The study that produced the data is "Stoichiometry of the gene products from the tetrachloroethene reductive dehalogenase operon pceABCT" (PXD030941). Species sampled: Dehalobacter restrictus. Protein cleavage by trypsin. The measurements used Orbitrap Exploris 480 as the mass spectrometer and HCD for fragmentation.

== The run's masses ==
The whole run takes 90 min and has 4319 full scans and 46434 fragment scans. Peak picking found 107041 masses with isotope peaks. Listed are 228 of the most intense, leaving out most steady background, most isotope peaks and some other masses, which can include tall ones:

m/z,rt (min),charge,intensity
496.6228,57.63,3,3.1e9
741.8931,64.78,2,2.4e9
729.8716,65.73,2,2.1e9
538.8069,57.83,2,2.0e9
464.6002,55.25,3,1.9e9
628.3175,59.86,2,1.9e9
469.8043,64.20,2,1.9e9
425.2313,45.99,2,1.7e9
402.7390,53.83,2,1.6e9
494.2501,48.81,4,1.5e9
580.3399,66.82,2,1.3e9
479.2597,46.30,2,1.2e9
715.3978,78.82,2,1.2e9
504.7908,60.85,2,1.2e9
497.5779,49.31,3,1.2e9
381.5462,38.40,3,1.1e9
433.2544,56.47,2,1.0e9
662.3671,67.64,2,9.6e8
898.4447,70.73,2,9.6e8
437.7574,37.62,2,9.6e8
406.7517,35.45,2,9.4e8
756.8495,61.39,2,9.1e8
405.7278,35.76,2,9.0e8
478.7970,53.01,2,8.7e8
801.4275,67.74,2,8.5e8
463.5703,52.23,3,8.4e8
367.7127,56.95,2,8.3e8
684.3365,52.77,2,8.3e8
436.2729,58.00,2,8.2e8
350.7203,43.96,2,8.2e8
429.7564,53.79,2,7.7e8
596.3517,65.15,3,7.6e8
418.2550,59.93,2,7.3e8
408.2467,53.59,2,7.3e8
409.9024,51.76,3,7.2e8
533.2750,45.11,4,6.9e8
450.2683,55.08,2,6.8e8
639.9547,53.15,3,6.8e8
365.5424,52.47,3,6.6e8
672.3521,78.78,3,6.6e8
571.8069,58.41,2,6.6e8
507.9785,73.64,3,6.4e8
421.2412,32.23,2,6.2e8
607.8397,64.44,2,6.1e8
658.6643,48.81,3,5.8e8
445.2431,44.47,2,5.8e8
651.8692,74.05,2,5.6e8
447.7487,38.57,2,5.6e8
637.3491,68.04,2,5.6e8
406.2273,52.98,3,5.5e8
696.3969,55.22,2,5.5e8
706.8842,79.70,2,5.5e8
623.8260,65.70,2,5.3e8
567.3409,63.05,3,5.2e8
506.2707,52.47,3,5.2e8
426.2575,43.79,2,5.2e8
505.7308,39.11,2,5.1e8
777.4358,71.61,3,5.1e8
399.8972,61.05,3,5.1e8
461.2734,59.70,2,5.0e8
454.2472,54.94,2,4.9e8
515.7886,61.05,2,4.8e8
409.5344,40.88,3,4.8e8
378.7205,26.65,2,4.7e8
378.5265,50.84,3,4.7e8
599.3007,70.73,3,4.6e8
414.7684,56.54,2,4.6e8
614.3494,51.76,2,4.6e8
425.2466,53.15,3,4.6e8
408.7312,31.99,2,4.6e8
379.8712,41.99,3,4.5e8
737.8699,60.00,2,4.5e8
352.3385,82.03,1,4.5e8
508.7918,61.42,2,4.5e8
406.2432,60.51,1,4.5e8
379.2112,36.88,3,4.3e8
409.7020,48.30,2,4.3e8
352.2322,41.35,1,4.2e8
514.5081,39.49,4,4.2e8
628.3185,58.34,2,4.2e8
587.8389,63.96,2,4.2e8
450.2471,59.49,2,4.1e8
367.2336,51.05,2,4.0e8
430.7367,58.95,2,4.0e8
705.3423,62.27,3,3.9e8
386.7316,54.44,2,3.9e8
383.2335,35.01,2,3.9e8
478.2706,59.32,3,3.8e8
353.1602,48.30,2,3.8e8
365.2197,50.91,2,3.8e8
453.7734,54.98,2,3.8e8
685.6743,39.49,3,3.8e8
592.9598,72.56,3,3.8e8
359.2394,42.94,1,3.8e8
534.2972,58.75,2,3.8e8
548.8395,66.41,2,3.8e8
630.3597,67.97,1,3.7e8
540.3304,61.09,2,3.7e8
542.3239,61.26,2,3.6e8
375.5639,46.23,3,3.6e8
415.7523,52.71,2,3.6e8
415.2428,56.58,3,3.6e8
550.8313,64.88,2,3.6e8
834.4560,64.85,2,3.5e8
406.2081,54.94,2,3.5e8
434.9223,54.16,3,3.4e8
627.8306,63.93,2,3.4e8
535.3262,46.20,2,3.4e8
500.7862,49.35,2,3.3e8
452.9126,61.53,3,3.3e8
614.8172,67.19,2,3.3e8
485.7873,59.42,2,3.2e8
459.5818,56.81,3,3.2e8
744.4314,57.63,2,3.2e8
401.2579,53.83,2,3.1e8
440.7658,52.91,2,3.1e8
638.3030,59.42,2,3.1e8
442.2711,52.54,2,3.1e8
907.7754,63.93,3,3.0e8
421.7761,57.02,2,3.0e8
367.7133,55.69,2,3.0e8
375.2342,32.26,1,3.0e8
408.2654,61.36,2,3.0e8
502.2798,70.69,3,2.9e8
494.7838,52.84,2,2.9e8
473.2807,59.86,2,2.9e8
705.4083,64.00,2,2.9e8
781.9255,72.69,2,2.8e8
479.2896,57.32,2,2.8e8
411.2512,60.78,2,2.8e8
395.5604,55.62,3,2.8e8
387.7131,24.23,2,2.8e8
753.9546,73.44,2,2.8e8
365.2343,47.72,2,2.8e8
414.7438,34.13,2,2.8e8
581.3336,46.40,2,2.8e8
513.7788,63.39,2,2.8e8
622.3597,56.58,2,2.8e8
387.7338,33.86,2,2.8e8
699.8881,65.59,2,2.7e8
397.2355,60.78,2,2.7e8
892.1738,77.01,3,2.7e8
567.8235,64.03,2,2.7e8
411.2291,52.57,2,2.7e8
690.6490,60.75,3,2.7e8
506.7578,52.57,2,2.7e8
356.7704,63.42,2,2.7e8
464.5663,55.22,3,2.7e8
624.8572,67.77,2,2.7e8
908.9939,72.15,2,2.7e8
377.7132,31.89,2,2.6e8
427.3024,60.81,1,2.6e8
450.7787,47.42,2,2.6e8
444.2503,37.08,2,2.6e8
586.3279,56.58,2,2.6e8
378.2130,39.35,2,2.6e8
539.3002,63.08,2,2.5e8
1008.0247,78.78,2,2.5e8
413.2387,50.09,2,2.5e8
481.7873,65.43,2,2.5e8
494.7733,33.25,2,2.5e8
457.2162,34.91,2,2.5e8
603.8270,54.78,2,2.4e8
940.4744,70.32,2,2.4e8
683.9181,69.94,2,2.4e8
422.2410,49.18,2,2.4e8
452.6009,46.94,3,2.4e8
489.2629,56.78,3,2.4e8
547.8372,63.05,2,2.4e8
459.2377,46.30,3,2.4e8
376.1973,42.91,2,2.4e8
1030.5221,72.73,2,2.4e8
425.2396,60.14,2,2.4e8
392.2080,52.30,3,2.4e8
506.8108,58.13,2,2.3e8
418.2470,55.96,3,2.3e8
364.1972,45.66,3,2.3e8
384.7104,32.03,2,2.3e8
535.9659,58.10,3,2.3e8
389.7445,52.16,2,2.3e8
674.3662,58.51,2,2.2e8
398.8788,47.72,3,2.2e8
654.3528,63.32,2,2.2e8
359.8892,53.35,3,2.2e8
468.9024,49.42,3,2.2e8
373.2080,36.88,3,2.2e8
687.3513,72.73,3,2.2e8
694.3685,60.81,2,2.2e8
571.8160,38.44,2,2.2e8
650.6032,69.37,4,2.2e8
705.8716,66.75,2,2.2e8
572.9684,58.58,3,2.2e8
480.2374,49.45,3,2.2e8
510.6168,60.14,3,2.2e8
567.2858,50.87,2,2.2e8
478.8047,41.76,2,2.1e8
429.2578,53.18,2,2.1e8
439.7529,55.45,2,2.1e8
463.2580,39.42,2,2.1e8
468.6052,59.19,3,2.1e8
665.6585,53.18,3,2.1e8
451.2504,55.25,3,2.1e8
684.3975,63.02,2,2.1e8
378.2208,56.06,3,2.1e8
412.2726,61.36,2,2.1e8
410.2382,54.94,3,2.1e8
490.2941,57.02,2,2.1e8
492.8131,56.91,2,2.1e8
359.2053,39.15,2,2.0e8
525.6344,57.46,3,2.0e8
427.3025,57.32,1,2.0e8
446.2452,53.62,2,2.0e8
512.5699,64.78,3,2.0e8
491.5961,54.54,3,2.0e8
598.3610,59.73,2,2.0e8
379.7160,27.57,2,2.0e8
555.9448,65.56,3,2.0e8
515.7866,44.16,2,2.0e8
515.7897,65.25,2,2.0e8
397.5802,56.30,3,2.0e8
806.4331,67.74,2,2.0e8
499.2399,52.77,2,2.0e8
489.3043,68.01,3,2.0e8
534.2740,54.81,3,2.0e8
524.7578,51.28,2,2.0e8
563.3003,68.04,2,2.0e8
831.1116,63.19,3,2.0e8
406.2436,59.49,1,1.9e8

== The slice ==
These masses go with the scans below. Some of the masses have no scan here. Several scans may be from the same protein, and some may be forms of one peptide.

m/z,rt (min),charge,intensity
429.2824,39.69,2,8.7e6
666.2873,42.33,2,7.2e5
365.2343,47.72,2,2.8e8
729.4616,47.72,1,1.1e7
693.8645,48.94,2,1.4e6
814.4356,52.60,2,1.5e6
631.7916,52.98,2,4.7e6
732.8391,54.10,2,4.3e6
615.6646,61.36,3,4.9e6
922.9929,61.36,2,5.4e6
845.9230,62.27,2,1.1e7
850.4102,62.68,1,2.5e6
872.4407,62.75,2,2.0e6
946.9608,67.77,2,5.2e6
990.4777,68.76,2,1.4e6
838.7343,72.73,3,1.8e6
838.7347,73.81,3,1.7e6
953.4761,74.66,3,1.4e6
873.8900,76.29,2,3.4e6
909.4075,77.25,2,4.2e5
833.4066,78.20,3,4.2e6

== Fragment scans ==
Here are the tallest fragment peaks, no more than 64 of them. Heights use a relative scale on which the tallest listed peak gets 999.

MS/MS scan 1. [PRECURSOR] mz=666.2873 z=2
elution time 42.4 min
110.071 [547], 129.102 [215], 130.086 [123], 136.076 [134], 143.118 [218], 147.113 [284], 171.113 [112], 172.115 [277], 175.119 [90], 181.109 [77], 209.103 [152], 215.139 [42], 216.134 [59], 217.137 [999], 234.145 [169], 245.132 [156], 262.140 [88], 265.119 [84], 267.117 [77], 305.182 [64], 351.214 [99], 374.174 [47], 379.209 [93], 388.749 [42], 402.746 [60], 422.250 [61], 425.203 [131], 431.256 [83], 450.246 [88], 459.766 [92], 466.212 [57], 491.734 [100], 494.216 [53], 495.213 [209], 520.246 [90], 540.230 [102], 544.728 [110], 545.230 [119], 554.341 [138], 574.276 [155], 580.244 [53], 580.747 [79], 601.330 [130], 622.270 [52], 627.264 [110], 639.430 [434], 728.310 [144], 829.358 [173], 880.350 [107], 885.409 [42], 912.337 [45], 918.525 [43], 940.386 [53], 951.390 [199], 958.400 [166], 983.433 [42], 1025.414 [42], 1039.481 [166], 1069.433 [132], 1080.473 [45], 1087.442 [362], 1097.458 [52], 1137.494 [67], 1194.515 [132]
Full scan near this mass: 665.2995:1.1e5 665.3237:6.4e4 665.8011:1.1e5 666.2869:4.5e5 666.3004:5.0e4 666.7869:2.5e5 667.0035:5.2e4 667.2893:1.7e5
Leading candidate: MIEETTSDYDK [very high]
Labelled peaks: {"y1-H2O": 129.102, "y1-NH3": 130.086, "Y immonium": 136.076, "y1": 147.113, "a2": 217.137, "b2": 245.132, "y2": 262.140, "b3": 374.174, "y3": 425.203, "y4": 540.230, "y5": 627.264, "y6": 728.310, "y7": 829.358, "y8-H2O": 940.386, "y8": 958.400, "y9-H2O": 1069.433, "y9": 1087.442}

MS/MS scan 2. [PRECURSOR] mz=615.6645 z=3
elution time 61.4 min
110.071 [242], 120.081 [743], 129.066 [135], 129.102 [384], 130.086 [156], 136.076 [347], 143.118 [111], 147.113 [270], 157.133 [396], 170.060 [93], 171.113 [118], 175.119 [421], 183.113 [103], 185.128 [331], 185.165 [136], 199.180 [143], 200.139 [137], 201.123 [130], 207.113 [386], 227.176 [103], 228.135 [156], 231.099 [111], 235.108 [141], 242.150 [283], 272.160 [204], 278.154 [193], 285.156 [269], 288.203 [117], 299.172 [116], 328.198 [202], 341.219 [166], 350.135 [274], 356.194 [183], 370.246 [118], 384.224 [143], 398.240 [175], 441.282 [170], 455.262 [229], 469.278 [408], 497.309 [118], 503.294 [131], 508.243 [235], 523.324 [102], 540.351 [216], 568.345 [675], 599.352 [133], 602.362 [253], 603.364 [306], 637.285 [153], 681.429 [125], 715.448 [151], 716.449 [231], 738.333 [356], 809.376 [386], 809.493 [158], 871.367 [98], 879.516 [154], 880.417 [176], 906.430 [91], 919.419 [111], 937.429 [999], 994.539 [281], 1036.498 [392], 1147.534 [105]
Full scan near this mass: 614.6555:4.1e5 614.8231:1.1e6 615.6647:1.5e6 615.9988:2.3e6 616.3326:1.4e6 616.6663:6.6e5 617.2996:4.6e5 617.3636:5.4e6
Leading candidate: LAGGVAVIQVGAATETEMK [very high]
Labelled peaks: {"internal AG": 129.066, "y1-H2O": 129.102, "y1-NH3": 130.086, "internal VA-CO": 143.118, "y1": 147.113, "a2": 157.133, "internal VA": 171.113, "b2": 185.128, "internal QV-CO": 200.139, "internal QV": 228.135, "internal TE": 231.099, "b3": 242.150, "y2": 278.154, "internal QVG": 285.156, "b4": 299.172, "internal VIQ": 341.219, "internal QVGA": 356.194, "a5": 370.246, "b5": 398.240, "a6": 441.282, "b6": 469.278, "y4": 508.243, "a7": 540.351, "b7": 568.345, "y5": 637.285, "b8": 681.429, "y6": 738.333, "y7": 809.376, "b9": 809.493, "y9-H2O": 919.419, "y9": 937.429, "y10": 1036.498, "y11-NH3": 1147.534}

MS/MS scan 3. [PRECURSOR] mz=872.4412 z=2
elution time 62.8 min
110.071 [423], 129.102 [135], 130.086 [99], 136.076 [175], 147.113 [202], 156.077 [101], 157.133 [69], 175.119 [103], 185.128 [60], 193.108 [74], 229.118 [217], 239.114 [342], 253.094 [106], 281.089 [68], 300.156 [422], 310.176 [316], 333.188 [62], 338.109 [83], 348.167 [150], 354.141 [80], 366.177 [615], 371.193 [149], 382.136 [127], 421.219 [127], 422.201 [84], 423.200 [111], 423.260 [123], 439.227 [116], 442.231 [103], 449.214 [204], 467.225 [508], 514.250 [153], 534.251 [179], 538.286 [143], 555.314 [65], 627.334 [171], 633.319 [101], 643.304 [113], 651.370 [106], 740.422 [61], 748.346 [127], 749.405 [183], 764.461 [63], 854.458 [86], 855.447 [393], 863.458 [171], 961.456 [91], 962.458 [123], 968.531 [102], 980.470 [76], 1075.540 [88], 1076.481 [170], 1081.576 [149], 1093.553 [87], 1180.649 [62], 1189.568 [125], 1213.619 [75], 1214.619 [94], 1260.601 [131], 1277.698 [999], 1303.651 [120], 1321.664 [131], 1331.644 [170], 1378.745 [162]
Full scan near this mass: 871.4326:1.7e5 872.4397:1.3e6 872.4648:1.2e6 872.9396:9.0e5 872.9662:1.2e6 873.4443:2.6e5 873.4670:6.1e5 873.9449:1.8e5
Leading candidate: LDAIAALDNVDVSGDQK [very high]
Labelled peaks: {"y1-H2O": 129.102, "y1-NH3": 130.086, "y1": 147.113, "b2": 229.118, "b3": 300.156, "internal DAIA": 371.193, "internal LDNV": 442.231, "y5": 534.251, "b6": 555.314, "y6": 633.319, "y7": 748.346, "y9": 961.456, "y10": 1076.481, "b11-H2O": 1093.553, "y11": 1189.568, "y12": 1260.601, "y13": 1331.644}

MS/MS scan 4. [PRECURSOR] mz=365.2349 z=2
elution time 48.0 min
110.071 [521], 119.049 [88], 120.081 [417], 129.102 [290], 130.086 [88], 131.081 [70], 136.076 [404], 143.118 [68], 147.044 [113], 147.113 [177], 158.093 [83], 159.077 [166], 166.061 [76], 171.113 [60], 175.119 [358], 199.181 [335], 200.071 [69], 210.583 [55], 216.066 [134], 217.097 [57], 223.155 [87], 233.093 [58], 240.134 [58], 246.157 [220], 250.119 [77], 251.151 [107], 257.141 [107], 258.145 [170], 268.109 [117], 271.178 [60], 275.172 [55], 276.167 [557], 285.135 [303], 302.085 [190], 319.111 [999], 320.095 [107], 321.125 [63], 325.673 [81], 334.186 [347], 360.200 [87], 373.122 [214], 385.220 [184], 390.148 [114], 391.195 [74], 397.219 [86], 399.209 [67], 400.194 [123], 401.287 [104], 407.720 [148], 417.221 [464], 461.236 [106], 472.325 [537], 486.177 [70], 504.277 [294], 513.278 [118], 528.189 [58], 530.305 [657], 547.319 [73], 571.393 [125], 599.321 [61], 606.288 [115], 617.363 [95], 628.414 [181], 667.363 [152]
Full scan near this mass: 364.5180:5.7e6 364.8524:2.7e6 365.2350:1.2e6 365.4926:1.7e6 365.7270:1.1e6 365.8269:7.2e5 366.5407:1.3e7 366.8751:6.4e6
Leading candidate: TGVAIIR [high]
Labelled peaks: {"a2": 131.081, "y1-NH3": 158.093, "b2": 159.077, "y1": 175.119, "b3-H2O": 240.134, "b3": 258.145, "y2-NH3": 271.178, "y3": 401.287, "y4": 472.325, "y5": 571.393, "y6": 628.414}

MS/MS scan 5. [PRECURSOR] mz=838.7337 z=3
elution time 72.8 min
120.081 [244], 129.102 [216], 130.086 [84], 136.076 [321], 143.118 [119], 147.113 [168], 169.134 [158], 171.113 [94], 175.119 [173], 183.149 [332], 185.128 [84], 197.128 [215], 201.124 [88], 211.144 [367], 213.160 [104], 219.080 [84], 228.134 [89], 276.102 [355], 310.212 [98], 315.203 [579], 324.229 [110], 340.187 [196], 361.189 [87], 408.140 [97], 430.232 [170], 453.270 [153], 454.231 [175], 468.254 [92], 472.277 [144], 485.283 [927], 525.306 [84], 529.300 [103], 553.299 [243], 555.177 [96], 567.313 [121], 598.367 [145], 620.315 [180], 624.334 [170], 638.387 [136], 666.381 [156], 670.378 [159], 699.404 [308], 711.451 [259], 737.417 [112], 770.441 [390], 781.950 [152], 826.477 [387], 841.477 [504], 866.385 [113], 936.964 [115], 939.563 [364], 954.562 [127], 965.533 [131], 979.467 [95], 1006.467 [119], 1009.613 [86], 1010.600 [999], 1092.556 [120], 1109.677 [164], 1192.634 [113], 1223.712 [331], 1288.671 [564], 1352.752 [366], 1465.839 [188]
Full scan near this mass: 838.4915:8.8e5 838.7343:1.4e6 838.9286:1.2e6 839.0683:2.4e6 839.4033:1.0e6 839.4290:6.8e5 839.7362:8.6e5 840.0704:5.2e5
Leading candidate: GVGFNAMTEVYEDM[Oxidation]IAAGIVDPAK [high] or GVGFNAM[Oxidation]TEVYEDMIAAGIVDPAK [very low]
Labelled peaks under the best match: {"F immonium": 120.081, "a2": 129.102, "y1-NH3": 130.086, "Y immonium": 136.076, "y1": 147.113, "y2-NH3": 201.124, "y3": 315.203, "b4": 361.189, "internal YED": 408.140, "y4": 430.232, "y5": 529.300, "internal YEDM[Oxidation]": 555.177, "y7": 699.404, "y8": 770.441, "y9": 841.477, "y10": 954.562, "b10": 1006.467}

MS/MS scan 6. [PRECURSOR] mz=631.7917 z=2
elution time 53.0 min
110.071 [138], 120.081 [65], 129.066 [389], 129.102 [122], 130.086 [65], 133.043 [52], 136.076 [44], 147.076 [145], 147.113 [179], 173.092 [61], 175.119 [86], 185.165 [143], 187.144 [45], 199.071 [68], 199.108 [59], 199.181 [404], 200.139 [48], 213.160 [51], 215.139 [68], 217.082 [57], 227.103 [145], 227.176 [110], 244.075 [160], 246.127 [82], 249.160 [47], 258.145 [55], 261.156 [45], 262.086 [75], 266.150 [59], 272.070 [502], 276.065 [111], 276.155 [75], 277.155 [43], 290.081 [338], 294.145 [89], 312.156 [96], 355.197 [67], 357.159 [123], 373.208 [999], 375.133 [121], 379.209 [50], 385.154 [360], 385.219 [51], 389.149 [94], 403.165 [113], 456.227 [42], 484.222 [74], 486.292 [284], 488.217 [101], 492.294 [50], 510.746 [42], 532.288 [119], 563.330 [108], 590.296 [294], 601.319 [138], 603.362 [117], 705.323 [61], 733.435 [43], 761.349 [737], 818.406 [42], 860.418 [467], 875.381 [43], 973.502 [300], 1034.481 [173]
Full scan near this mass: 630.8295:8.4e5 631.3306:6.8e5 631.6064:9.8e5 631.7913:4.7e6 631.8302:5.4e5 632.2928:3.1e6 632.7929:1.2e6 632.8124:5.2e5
Leading candidate: EC[Carbamidomethyl]LVC[Carbamidomethyl]DLPEK [very high]
Labelled peaks: {"y1-H2O": 129.102, "y1-NH3": 130.086, "C(cam) immonium": 133.043, "y1": 147.113, "internal LV-CO": 185.165, "internal PE-CO": 199.108, "internal LV": 213.160, "internal PE": 227.103, "y2-H2O": 258.145, "a2": 262.086, "b2-H2O": 272.070, "internal C[Carbamidomethyl]D": 276.065, "y2": 276.155, "b2": 290.081, "y3-H2O": 355.197, "y3": 373.208, "internal VC[Carbamidomethyl]D": 375.133, "b3-H2O": 385.154, "internal C[Carbamidomethyl]DL": 389.149, "b3": 403.165, "b4-H2O": 484.222, "y4": 486.292, "internal LVC[Carbamidomethyl]D": 488.217, "y5": 601.319, "y6": 761.349, "y7": 860.418, "y8": 973.502}

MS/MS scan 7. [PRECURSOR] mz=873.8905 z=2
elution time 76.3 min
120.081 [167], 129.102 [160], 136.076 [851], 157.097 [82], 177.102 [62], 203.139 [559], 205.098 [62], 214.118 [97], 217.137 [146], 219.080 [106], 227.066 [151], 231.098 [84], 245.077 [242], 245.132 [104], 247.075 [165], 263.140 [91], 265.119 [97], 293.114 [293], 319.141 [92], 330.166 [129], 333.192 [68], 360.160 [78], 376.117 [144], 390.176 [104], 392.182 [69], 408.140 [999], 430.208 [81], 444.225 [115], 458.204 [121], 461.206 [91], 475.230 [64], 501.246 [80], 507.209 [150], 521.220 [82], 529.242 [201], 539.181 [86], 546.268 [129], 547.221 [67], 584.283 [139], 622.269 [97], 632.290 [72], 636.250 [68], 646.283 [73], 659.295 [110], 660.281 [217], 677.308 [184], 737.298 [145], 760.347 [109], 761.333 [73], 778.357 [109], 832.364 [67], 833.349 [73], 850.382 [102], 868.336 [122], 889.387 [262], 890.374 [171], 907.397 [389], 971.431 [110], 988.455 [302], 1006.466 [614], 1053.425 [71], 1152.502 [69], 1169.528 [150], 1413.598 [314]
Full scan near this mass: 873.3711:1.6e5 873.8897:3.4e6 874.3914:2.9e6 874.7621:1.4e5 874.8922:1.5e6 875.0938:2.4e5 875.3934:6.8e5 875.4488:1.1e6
Leading candidate: GVGFNAMTEVYEDMIA [very high]
Labelled peaks: {"F immonium": 120.081, "a2": 129.102, "Y immonium": 136.076, "b2": 157.097, "internal GF-CO": 177.102, "y2": 203.139, "internal GF": 205.098, "b3": 214.118, "internal MI-CO": 217.137, "internal DM-CO": 219.080, "internal ED-H2O": 227.066, "internal TE": 231.098, "internal ED": 245.077, "internal MI": 245.132, "internal DM": 247.075, "internal VY": 263.140, "internal YE-CO": 265.119, "internal YE": 293.114, "internal GFN": 319.141, "internal TEV": 330.166, "internal DMI": 360.160, "internal EDM": 376.117, "internal GFNA": 390.176, "internal EVY": 392.182, "internal YED": 408.140, "b5-NH3": 458.204, "internal MTEV": 461.206, "b5": 475.230, "internal VYED": 507.209, "internal EVYE": 521.220, "b6-NH3": 529.242, "internal YEDM": 539.181, "b6": 546.268, "b7-H2O": 659.295, "b7-NH3": 660.281, "b7": 677.308, "b8-H2O": 760.347, "b8-NH3": 761.333, "b8": 778.357, "b9-H2O": 889.387, "b9-NH3": 890.374, "b9": 907.397, "b10-H2O": 988.455, "b10": 1006.466, "b11-NH3": 1152.502, "b11": 1169.528, "b13": 1413.598}

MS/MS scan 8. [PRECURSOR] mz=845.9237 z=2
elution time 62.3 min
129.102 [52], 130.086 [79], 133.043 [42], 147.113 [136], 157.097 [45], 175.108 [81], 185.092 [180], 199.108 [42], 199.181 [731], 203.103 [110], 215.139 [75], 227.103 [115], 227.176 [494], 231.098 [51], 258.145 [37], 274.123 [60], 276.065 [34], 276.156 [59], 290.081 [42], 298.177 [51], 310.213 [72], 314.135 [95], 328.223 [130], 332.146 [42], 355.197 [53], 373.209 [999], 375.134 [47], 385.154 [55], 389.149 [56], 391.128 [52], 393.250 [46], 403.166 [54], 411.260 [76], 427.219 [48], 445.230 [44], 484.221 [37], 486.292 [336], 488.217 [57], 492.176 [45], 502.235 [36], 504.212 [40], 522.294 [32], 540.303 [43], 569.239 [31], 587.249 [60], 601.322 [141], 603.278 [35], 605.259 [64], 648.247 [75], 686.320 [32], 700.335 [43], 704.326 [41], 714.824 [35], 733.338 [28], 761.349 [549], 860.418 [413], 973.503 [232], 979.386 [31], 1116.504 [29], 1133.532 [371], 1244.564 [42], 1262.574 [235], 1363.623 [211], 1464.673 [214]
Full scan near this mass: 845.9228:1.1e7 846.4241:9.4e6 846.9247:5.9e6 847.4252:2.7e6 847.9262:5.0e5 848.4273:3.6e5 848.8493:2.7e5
Compared with scan 6, this peptide measures about 428.26 Da heavier. Recurring here: scan 6's y1, y2, y3, y4, y5, y6, y7 and y8.
Leading candidate: LLTTEC[Carbamidomethyl]LVC[Carbamidomethyl]DLPEK [very high]
Labelled peaks: {"y1-H2O": 129.102, "y1-NH3": 130.086, "C(cam) immonium": 133.043, "y1": 147.113, "internal TT-CO": 175.108, "internal TT-H2O": 185.092, "internal PE-CO": 199.108, "a2": 199.181, "internal TT": 203.103, "internal LT": 215.139, "internal PE": 227.103, "b2": 227.176, "internal TE": 231.098, "y2-H2O": 258.145, "internal C[Carbamidomethyl]L": 274.123, "internal C[Carbamidomethyl]D": 276.065, "y2": 276.156, "internal EC[Carbamidomethyl]": 290.081, "b3-H2O": 310.213, "internal TTE-H2O": 314.135, "b3": 328.223, "internal TTE": 332.146, "y3-H2O": 355.197, "y3": 373.209, "internal VC[Carbamidomethyl]D": 375.134, "internal EC[Carbamidomethyl]L-H2O": 385.154, "internal C[Carbamidomethyl]DL": 389.149, "internal TEC[Carbamidomethyl]": 391.128, "internal EC[Carbamidomethyl]L": 403.166, "b4-H2O": 411.260, "internal LTTE": 445.230, "y4": 486.292, "internal LVC[Carbamidomethyl]D": 488.217, "internal TTEC[Carbamidomethyl]": 492.176, "internal EC[Carbamidomethyl]LV": 502.235, "internal TEC[Carbamidomethyl]L": 504.212, "b5-H2O": 540.303, "y5": 601.322, "b6-H2O": 700.335, "y6": 761.349, "y7": 860.418, "y8": 973.503, "y9-NH3": 1116.504, "y9": 1133.532, "y10-H2O": 1244.564, "y10": 1262.574, "y11": 1363.623, "y12": 1464.673}

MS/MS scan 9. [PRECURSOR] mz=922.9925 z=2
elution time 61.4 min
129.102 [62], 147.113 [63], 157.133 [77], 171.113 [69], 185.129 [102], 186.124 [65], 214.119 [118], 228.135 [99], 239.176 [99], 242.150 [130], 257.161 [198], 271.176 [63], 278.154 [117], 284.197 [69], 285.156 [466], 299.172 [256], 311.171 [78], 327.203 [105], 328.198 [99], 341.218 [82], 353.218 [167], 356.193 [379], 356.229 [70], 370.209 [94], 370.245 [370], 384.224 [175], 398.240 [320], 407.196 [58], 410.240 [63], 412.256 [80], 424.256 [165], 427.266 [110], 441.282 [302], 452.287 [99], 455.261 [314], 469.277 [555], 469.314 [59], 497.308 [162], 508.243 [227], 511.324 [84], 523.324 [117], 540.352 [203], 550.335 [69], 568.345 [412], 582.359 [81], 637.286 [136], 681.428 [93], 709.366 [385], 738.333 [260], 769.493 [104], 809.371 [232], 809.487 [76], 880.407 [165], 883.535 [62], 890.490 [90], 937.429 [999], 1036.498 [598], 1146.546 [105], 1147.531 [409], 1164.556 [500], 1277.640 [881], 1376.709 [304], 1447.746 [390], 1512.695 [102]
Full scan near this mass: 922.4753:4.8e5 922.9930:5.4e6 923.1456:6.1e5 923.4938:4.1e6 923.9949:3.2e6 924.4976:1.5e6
The same neutral mass as scan 2, in a different charge state and at about the same time. Recurring here: scan 2's y1, y2, y4, y5, y6, y7, y9 and y10.
Leading candidate: LAGGVAVIQVGAATETEMK [very high]
Labelled peaks: {"y1-H2O": 129.102, "y1": 147.113, "a2": 157.133, "internal VA": 171.113, "b2": 185.129, "internal GGV": 214.119, "internal QV": 228.135, "b3": 242.150, "a4": 271.176, "y2": 278.154, "internal AVI": 284.197, "internal QVG": 285.156, "b4": 299.172, "internal GVAV": 327.203, "internal VIQ": 341.218, "internal QVGA": 356.193, "a5": 370.245, "b5": 398.240, "y3": 407.196, "internal AVIQ": 412.256, "a6": 441.282, "b6": 469.277, "y4": 508.243, "a7": 540.352, "b7-H2O": 550.335, "b7": 568.345, "y5": 637.286, "b8": 681.428, "y6": 738.333, "y7": 809.371, "b9": 809.487, "y8": 880.407, "y9": 937.429, "y10": 1036.498, "y11-H2O": 1146.546, "y11-NH3": 1147.531, "y11": 1164.556, "y12": 1277.640, "y13": 1376.709, "y14": 1447.746}

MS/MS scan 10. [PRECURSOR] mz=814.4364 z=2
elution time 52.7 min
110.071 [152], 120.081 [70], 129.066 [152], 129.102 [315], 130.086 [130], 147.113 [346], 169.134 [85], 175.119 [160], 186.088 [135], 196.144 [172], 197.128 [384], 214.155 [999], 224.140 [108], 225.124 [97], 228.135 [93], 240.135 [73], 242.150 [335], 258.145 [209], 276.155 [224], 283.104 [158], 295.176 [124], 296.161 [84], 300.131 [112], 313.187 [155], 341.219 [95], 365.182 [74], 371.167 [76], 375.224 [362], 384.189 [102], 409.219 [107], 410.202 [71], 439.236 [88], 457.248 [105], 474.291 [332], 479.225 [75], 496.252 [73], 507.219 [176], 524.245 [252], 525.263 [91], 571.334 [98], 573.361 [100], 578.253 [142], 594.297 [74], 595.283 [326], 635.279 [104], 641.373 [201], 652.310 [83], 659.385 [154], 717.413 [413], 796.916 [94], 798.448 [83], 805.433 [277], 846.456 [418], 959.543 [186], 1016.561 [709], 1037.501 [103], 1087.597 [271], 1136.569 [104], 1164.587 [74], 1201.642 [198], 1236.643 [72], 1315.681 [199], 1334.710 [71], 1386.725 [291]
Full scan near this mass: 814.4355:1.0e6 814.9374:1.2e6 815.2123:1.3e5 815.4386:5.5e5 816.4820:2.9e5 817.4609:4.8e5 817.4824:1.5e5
Leading candidate: QIANNAGLEGSVVVEK [very high]
Labelled peaks: {"internal AG": 129.066, "y1-H2O": 129.102, "y1-NH3": 130.086, "y1": 147.113, "internal AN": 186.088, "a2": 214.155, "b2-H2O": 224.140, "b2-NH3": 225.124, "b2": 242.150, "y2-H2O": 258.145, "y2": 276.155, "b3-H2O": 295.176, "b3-NH3": 296.161, "internal ANN": 300.131, "b3": 313.187, "internal ANNA": 371.167, "y3": 375.224, "b4-H2O": 409.219, "b4-NH3": 410.202, "y4": 474.291, "b5-NH3": 524.245, "y5": 573.361, "b6-H2O": 594.297, "b6-NH3": 595.283, "b7-NH3": 652.310, "y7": 717.413, "precursor-H2O++": 805.433, "y8": 846.456, "y9": 959.543, "y10": 1016.561, "b11-H2O": 1037.501, "y11": 1087.597, "b12-H2O": 1136.569, "y12": 1201.642, "y13": 1315.681, "b14-H2O": 1334.710, "y14": 1386.725}

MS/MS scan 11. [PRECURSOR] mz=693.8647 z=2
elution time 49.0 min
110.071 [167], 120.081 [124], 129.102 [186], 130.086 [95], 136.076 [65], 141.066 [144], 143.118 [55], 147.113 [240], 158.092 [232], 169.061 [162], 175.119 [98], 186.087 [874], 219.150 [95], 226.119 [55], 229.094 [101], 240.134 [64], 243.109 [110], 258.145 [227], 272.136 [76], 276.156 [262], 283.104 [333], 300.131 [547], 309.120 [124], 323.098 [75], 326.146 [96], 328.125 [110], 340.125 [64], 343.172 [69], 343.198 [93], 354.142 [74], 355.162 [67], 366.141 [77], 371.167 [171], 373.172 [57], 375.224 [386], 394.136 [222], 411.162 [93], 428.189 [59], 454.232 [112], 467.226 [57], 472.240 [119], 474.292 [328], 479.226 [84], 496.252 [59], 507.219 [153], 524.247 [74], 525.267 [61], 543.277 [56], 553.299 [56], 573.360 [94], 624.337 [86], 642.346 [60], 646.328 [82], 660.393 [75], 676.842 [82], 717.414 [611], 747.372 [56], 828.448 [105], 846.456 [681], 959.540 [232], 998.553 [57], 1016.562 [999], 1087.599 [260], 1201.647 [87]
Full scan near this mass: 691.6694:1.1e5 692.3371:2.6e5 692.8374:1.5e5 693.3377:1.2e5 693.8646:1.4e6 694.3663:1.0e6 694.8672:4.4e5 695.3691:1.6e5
Against scan 10, this peptide measures about 241.14 Da lighter. Recurring here: scan 10's y4, y5, y7, y8, y9, y10, y11 and y12.
Leading candidate: ANNAGLEGSVVVEK [very high]
Labelled peaks: {"y1-H2O": 129.102, "y1-NH3": 130.086, "y1": 147.113, "a2": 158.092, "b2-NH3": 169.061, "b2": 186.087, "internal NN": 229.094, "internal NAG": 243.109, "y2-H2O": 258.145, "a3": 272.136, "y2": 276.156, "b3-NH3": 283.104, "b3": 300.131, "a4": 343.172, "internal GSVV": 343.198, "b4-NH3": 354.142, "b4": 371.167, "internal EGSV": 373.172, "y3": 375.224, "b5-NH3": 411.162, "b5": 428.189, "y4": 474.292, "b6-NH3": 524.247, "y5": 573.360, "y6": 660.393, "y7": 717.414, "y8-H2O": 828.448, "y8": 846.456, "y9": 959.540, "y10-H2O": 998.553, "y10": 1016.562, "y11": 1087.599, "y12": 1201.647}

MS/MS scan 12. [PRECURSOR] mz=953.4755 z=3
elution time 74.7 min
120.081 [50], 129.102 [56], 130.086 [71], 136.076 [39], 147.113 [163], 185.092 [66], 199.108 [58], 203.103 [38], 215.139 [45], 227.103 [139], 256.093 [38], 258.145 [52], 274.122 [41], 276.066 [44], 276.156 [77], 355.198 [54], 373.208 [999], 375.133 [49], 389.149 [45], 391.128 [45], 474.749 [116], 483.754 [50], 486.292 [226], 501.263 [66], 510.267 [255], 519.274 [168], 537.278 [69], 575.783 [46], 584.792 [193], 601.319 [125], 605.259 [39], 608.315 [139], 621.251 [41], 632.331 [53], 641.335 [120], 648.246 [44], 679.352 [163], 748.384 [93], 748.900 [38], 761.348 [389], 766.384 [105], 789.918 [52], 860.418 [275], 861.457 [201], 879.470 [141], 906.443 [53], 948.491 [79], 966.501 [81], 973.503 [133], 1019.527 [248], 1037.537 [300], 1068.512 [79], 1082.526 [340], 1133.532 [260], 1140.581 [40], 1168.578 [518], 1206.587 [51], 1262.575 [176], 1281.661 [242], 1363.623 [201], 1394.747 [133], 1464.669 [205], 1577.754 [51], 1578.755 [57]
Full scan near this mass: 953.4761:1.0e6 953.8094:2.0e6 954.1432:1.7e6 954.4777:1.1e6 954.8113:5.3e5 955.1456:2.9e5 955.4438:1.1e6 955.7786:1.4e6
Against scan 8, this peptide measures about 1167.57 Da heavier. Recurring here: scan 8's y5, y6, y7, y8, y9, y10, y11 and y12. Moved by the same mass: scan 8's b2 to 1394.747 (b14 here).
Leading candidate: SALQHAASISAMLLTTEC[Carbamidomethyl]LVC[Carbamidomethyl]DLPEK [very high]
Labelled peaks: {"y1-H2O": 129.102, "y1-NH3": 130.086, "y1": 147.113, "internal TT-H2O": 185.092, "internal PE-CO": 199.108, "internal TT": 203.103, "internal LT": 215.139, "internal PE": 227.103, "y2-H2O": 258.145, "internal C[Carbamidomethyl]L": 274.122, "internal C[Carbamidomethyl]D": 276.066, "y2": 276.156, "y3-H2O": 355.198, "y3": 373.208, "internal VC[Carbamidomethyl]D": 375.133, "internal C[Carbamidomethyl]DL": 389.149, "internal TEC[Carbamidomethyl]": 391.128, "b10-H2O++": 474.749, "b10++": 483.754, "y4": 486.292, "b11-H2O++": 510.267, "b11++": 519.274, "b5": 537.278, "b12-H2O++": 575.783, "b12++": 584.792, "y5": 601.319, "b6": 608.315, "b13-H2O++": 632.331, "b13++": 641.335, "b7": 679.352, "y6": 761.348, "b8": 766.384, "b16-H2O++": 789.918, "y7": 860.418, "b9-H2O": 861.457, "b9": 879.470, "b10-H2O": 948.491, "b10": 966.501, "y8": 973.503, "b11-H2O": 1019.527, "b11": 1037.537, "y9": 1133.532, "a12": 1140.581, "b12": 1168.578, "y10": 1262.575, "b13": 1281.661, "y11": 1363.623, "b14": 1394.747, "y12": 1464.669, "y13": 1577.754, "y13 iso1": 1578.755}

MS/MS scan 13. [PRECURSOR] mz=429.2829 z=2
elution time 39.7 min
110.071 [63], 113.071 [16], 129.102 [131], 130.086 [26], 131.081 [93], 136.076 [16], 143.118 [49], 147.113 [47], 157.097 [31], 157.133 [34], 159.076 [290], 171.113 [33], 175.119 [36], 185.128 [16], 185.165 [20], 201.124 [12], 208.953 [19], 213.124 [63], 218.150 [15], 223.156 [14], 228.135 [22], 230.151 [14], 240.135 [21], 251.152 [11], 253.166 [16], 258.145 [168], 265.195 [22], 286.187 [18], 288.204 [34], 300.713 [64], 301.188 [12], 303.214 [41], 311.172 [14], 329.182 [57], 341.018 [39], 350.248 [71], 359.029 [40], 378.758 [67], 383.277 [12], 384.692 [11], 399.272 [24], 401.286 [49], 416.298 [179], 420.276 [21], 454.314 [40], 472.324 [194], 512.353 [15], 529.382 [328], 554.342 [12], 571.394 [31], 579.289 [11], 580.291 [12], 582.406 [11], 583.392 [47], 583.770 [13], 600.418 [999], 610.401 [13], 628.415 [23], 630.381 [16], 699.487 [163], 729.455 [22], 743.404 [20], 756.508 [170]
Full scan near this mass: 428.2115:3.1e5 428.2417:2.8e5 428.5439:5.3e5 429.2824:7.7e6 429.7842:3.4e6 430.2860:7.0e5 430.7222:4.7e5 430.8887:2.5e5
Compared with scan 4, the neutral mass is about 128.10 Da heavier. Recurring here: that scan's b2 and b3. Shifted by that mass: that scan's y1 to 303.214 (y2 here), y3 to 529.382 (y4 here), y4 to 600.418 (y5 here), y5 to 699.487 (y6 here), y6 to 756.508 (y7 here).
Leading candidate: TGVAIIRK [very high]
Labelled peaks: {"y1-H2O": 129.102, "y1-NH3": 130.086, "a2": 131.081, "internal VA-CO": 143.118, "y1": 147.113, "internal GV": 157.097, "internal AI-CO": 157.133, "b2": 159.076, "internal VA": 171.113, "internal AI": 185.128, "internal GVA": 228.135, "a3": 230.151, "b3-H2O": 240.135, "b3": 258.145, "y4++": 265.195, "y2-NH3": 286.187, "y5++": 300.713, "a4": 301.188, "y2": 303.214, "b4-H2O": 311.172, "b4": 329.182, "y6++": 350.248, "y7++": 378.758, "internal IIR": 383.277, "y3-NH3": 399.272, "y3": 416.298, "precursor-H2O++": 420.276, "internal AIIR": 454.314, "y4-NH3": 512.353, "y4": 529.382, "y5-NH3": 583.392, "y5": 600.418, "y6": 699.487, "y7": 756.508}

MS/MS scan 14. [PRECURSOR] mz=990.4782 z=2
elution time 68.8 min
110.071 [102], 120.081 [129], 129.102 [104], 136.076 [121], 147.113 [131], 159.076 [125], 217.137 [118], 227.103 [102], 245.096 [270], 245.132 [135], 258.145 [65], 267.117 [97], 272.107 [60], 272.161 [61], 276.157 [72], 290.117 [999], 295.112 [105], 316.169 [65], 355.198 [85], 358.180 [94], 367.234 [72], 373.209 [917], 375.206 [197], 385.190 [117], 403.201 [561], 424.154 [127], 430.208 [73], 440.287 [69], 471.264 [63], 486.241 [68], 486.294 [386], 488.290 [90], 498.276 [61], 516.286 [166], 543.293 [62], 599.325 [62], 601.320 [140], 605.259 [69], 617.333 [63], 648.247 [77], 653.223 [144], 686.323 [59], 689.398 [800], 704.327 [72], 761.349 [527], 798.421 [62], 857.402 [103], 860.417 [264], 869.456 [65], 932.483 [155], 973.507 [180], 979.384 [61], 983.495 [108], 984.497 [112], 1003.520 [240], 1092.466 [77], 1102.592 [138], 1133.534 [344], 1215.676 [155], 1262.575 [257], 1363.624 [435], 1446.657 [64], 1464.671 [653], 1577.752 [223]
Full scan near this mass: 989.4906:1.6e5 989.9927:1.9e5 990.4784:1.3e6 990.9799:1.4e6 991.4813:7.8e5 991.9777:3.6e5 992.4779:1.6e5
Relative to scan 8, the neutral mass is about 289.11 Da heavier. Recurring here: that scan's y5, y6, y7, y8, y9, y10, y11 and y12. Moved by the same mass: that scan's b2 to 516.286 (b5 here), b3 to 617.333 (b6 here).
Leading candidate: SAMLLTTEC[Carbamidomethyl]LVC[Carbamidomethyl]DLPEK [very high]
Labelled peaks: {"y1-H2O": 129.102, "y1": 147.113, "b2": 159.076, "internal ML-CO": 217.137, "internal PE": 227.103, "internal ML": 245.132, "y2-H2O": 258.145, "b3-H2O": 272.107, "y2": 276.157, "b3": 290.117, "internal AML": 316.169, "y3-H2O": 355.198, "y3": 373.209, "a4": 375.206, "b4-H2O": 385.190, "b4": 403.201, "y4": 486.294, "a5": 488.290, "b5-H2O": 498.276, "b5": 516.286, "b6-H2O": 599.325, "y5": 601.320, "b6": 617.333, "y6": 761.349, "y7": 860.417, "y8": 973.507, "y9": 1133.534, "y10": 1262.575, "y11": 1363.624, "y12-H2O": 1446.657, "y12": 1464.671, "y13": 1577.752}

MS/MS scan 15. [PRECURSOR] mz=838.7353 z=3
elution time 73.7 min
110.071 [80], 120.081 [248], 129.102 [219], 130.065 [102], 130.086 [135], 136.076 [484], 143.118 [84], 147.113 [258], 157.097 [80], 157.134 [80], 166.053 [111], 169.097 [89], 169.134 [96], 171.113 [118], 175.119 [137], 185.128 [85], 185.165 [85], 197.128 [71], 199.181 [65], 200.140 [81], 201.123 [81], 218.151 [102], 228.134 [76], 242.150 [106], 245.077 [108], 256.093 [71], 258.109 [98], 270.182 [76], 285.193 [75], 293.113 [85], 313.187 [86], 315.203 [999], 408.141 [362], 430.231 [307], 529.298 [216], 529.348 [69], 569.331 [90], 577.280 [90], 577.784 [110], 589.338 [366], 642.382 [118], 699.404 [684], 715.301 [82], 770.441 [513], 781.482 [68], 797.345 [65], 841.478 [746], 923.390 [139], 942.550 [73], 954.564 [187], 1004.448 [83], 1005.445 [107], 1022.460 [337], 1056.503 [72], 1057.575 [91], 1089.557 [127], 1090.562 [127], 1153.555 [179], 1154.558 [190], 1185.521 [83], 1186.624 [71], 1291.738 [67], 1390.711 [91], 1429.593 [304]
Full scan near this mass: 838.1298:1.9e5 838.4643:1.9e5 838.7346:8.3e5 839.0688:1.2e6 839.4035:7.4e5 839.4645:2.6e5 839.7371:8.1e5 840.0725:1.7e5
Same precursor as scan 5. A modification may sit on another residue here, which would move the fragments between the two sites. Recurring here: that scan's y1, y3, y4, y5, y7, y8, y9 and y10.
Leading candidate: GVGFNAM[Oxidation]TEVYEDMIAAGIVDPAK [very high]
Labelled peaks: {"F immonium": 120.081, "a2": 129.102, "y1-NH3": 130.086, "Y immonium": 136.076, "internal GI-CO": 143.118, "y1": 147.113, "b2": 157.097, "internal IA-CO": 157.134, "internal PA": 169.097, "internal GI": 171.113, "internal IA": 185.128, "y2-H2O": 200.140, "y2-NH3": 201.123, "y2": 218.151, "internal AGI": 242.150, "internal ED": 245.077, "internal GIV": 270.182, "internal YE": 293.113, "internal IAAG": 313.187, "y3": 315.203, "internal YED": 408.141, "y4": 430.231, "y5": 529.298, "y6": 642.382, "y7": 699.404, "y8": 770.441, "y9": 841.478, "b9": 923.390, "y10": 954.564, "b10-H2O": 1004.448, "b10": 1022.460, "b11": 1185.521, "b13": 1429.593}

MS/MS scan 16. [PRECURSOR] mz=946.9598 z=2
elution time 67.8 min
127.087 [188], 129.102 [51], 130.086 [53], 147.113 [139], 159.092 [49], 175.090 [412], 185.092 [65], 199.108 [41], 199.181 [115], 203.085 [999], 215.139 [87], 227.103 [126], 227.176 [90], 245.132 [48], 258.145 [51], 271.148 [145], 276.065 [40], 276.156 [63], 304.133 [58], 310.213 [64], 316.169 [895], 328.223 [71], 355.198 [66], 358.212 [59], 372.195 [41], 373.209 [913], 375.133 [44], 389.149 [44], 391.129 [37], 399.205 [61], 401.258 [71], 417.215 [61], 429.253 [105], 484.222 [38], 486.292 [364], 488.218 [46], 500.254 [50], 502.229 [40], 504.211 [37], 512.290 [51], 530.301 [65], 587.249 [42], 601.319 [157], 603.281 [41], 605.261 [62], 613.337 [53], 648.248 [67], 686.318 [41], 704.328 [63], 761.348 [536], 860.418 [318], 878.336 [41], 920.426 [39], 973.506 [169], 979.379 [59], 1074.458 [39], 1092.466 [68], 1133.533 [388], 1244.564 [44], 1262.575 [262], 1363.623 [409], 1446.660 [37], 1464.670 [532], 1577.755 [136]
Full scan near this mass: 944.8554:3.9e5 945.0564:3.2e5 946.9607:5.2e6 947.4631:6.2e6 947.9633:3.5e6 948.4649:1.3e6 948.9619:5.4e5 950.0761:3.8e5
Relative to scan 14, the neutral mass is about 87.04 Da lighter. Recurring here: that scan's y6, y7, y8, y9, y10, y11, y12 and y13. Shifted by that mass: that scan's b3 to 203.085 (b2 here), b4 to 316.169 (b3 here), b5 to 429.253 (b4 here), b6 to 530.301 (b5 here).
Leading candidate: AMLLTTEC[Carbamidomethyl]LVC[Carbamidomethyl]DLPEK [very high]
Labelled peaks: {"y1-H2O": 129.102, "y1-NH3": 130.086, "y1": 147.113, "a2": 175.090, "internal PE-CO": 199.108, "internal LL-CO": 199.181, "b2": 203.085, "internal LT": 215.139, "internal PE": 227.103, "internal LL": 227.176, "internal ML": 245.132, "y2-H2O": 258.145, "internal C[Carbamidomethyl]D": 276.065, "y2": 276.156, "internal LLT-H2O": 310.213, "b3": 316.169, "internal LLT": 328.223, "y3-H2O": 355.198, "y3": 373.209, "internal VC[Carbamidomethyl]D": 375.133, "internal C[Carbamidomethyl]DL": 389.149, "internal TEC[Carbamidomethyl]": 391.129, "a4": 401.258, "b4": 429.253, "y4": 486.292, "internal LVC[Carbamidomethyl]D": 488.218, "internal TEC[Carbamidomethyl]L": 504.211, "b5-H2O": 512.290, "b5": 530.301, "y5": 601.319, "b6-H2O": 613.337, "y6": 761.348, "y7": 860.418, "b8": 920.426, "y8": 973.506, "y9": 1133.533, "y10-H2O": 1244.564, "y10": 1262.575, "y11": 1363.623, "y12-H2O": 1446.660, "y12": 1464.670, "y13": 1577.755}

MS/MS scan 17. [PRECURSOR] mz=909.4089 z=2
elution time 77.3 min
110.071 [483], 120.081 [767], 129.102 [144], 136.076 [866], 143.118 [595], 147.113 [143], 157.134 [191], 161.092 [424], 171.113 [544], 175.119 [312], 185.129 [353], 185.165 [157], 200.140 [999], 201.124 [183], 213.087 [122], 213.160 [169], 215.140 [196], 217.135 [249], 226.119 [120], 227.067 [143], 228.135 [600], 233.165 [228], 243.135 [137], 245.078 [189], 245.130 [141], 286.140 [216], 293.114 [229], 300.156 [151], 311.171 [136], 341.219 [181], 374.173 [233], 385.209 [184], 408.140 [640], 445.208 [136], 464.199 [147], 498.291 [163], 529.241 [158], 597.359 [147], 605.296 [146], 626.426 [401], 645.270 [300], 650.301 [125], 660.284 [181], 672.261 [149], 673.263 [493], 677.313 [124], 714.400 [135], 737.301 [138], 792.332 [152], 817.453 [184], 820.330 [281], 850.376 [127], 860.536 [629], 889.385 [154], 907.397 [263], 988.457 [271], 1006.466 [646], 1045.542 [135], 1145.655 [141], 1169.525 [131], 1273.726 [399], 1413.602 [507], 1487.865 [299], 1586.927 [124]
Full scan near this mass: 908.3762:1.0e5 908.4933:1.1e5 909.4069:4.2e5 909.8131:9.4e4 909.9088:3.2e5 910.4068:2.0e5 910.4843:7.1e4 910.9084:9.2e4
Compared with scan 7, the neutral mass is about 71.04 Da heavier. Recurring here: scan 7's b7, b9, b10, b11 and b13.
Leading candidate: GVGFNAMTEVYEDMIAA [high]
Labelled peaks: {"F immonium": 120.081, "a2": 129.102, "Y immonium": 136.076, "y2": 161.092, "internal YED": 408.140, "internal FNAM": 464.199, "b6-NH3": 529.241, "b7-NH3": 660.284, "b7": 677.313, "b9-H2O": 889.385, "b9": 907.397, "b10-H2O": 988.457, "b10": 1006.466, "b11": 1169.525, "b13": 1413.602}

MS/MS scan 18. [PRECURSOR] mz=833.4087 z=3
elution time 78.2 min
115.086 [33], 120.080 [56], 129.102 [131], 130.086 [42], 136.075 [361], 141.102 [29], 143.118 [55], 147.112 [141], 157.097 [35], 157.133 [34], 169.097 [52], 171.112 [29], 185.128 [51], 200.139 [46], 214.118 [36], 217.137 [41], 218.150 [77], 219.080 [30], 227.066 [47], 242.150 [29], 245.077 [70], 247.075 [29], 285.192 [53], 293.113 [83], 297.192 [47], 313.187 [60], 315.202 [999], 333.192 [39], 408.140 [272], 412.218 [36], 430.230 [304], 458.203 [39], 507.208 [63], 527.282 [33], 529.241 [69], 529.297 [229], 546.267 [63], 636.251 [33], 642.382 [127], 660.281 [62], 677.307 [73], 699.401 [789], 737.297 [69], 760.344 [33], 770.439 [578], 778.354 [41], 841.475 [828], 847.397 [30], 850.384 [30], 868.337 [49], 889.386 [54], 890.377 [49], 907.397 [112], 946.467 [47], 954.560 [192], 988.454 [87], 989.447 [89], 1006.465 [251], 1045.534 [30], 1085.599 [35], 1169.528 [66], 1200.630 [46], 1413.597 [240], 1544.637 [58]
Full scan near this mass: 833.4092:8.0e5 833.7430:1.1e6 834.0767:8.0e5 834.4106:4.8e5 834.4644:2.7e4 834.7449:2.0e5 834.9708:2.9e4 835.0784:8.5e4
Relative to scan 5, this peptide measures about 15.98 Da lighter. Shared peaks include scan 5's y1, y3, y4, y5, y7, y8, y9 and y10.
Leading candidate: GVGFNAMTEVYEDMIAAGIVDPAK [high]
Labelled peaks: {"F immonium": 120.080, "a2": 129.102, "y1-NH3": 130.086, "Y immonium": 136.075, "internal PA-CO": 141.102, "internal GI-CO": 143.118, "y1": 147.112, "b2": 157.097, "internal IA-CO": 157.133, "internal PA": 169.097, "internal GI": 171.112, "internal IA": 185.128, "y2-H2O": 200.139, "b3": 214.118, "y2": 218.150, "internal DM-CO": 219.080, "internal ED-H2O": 227.066, "internal AGI": 242.150, "internal ED": 245.077, "internal DM": 247.075, "internal YE": 293.113, "y3-H2O": 297.192, "internal IAAG": 313.187, "y3": 315.202, "internal YED": 408.140, "y4-H2O": 412.218, "y4": 430.230, "b5-NH3": 458.203, "internal VYED": 507.208, "b6-NH3": 529.241, "y5": 529.297, "b6": 546.267, "y6": 642.382, "b7-NH3": 660.281, "b7": 677.307, "y7": 699.401, "b8-H2O": 760.344, "y8": 770.439, "b8": 778.354, "y9": 841.475, "b9-H2O": 889.386, "b9-NH3": 890.377, "b9": 907.397, "y10": 954.560, "b10-H2O": 988.454, "b10-NH3": 989.447, "b10": 1006.465, "y11": 1085.599, "b11": 1169.528, "y12": 1200.630, "b13": 1413.597, "b14": 1544.637}

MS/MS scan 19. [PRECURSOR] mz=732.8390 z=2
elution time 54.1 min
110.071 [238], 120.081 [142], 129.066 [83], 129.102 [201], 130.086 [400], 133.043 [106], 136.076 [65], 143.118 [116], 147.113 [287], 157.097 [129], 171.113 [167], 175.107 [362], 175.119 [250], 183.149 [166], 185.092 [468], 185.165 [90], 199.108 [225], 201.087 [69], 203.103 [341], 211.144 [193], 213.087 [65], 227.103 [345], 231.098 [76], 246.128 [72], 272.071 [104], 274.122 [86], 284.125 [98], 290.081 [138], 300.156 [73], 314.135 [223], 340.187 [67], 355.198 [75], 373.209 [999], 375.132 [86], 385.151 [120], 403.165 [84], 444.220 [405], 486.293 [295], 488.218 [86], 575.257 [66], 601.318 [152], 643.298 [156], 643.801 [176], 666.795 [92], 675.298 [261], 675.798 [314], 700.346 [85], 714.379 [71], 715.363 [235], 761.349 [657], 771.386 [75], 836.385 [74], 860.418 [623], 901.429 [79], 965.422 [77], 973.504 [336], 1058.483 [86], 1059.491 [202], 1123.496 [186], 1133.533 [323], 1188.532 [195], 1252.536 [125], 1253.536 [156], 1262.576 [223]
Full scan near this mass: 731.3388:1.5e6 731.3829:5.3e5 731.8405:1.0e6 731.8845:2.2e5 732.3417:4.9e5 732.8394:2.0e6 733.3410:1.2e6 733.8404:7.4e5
Relative to scan 6, the neutral mass is about 202.09 Da heavier. Recurring here: scan 6's y1, y3, y4, y5, y6, y7 and y8.
Leading candidate: TTEC[Carbamidomethyl]LVC[Carbamidomethyl]DLPEK [very high]
Labelled peaks: {"y1-H2O": 129.102, "y1-NH3": 130.086, "C(cam) immonium": 133.043, "y1": 147.113, "a2": 175.107, "internal LP-CO": 183.149, "b2-H2O": 185.092, "internal PE-CO": 199.108, "b2": 203.103, "internal LP": 211.144, "internal TE-H2O": 213.087, "internal PE": 227.103, "internal TE": 231.098, "internal C[Carbamidomethyl]L-CO": 246.128, "internal EC[Carbamidomethyl]-H2O": 272.071, "internal C[Carbamidomethyl]L": 274.122, "internal EC[Carbamidomethyl]": 290.081, "b3-H2O": 314.135, "internal LPE": 340.187, "y3-H2O": 355.198, "y3": 373.209, "internal VC[Carbamidomethyl]D": 375.132, "internal EC[Carbamidomethyl]L": 403.165, "y4": 486.293, "internal LVC[Carbamidomethyl]D": 488.218, "y5": 601.318, "y6": 761.349, "y7": 860.418, "y8": 973.504, "y9": 1133.533, "y10": 1262.576}

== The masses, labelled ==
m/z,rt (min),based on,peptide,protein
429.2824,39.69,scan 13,TGVAIIRK,groL
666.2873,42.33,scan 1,MIEETTSDYDK,groL
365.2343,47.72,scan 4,TGVAIIR,groL
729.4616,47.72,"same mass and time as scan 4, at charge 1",TGVAIIR,groL
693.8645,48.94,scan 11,ANNAGLEGSVVVEK,groL
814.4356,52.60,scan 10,QIANNAGLEGSVVVEK,groL
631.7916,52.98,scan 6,EC[Carbamidomethyl]LVC[Carbamidomethyl]DLPEK,groL
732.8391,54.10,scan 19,TTEC[Carbamidomethyl]LVC[Carbamidomethyl]DLPEK,groL
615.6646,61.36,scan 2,LAGGVAVIQVGAATETEMK,groL
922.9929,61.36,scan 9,LAGGVAVIQVGAATETEMK,groL
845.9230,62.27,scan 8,LLTTEC[Carbamidomethyl]LVC[Carbamidomethyl]DLPEK,groL
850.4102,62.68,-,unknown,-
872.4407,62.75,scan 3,LDAIAALDNVDVSGDQK,groL
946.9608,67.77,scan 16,AMLLTTEC[Carbamidomethyl]LVC[Carbamidomethyl]DLPEK,groL
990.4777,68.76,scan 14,SAMLLTTEC[Carbamidomethyl]LVC[Carbamidomethyl]DLPEK,groL
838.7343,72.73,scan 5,GVGFNAMTEVYEDM[Oxidation]IAAGIVDPAK (site uncertain),groL
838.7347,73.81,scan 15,GVGFNAM[Oxidation]TEVYEDMIAAGIVDPAK,groL
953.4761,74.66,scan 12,SALQHAASISAMLLTTEC[Carbamidomethyl]LVC[Carbamidomethyl]DLPEK,groL
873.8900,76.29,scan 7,GVGFNAMTEVYEDMIA,groL
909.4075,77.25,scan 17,GVGFNAMTEVYEDMIAA,groL
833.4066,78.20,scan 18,GVGFNAMTEVYEDMIAAGIVDPAK,groL

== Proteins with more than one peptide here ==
- Scans 1, 2, 3, 4, 5, 6, 7, 8, 9, 10, 11, 12, 13, 14, 15, 16, 17, 18 and 19: 16 peptides of Chaperonin GroEL (groL, A0A857DKG4). These scans cover residues 350-360, 370-388, 418-442, 450-465, 472-495 and 499-524 of its 544 residues.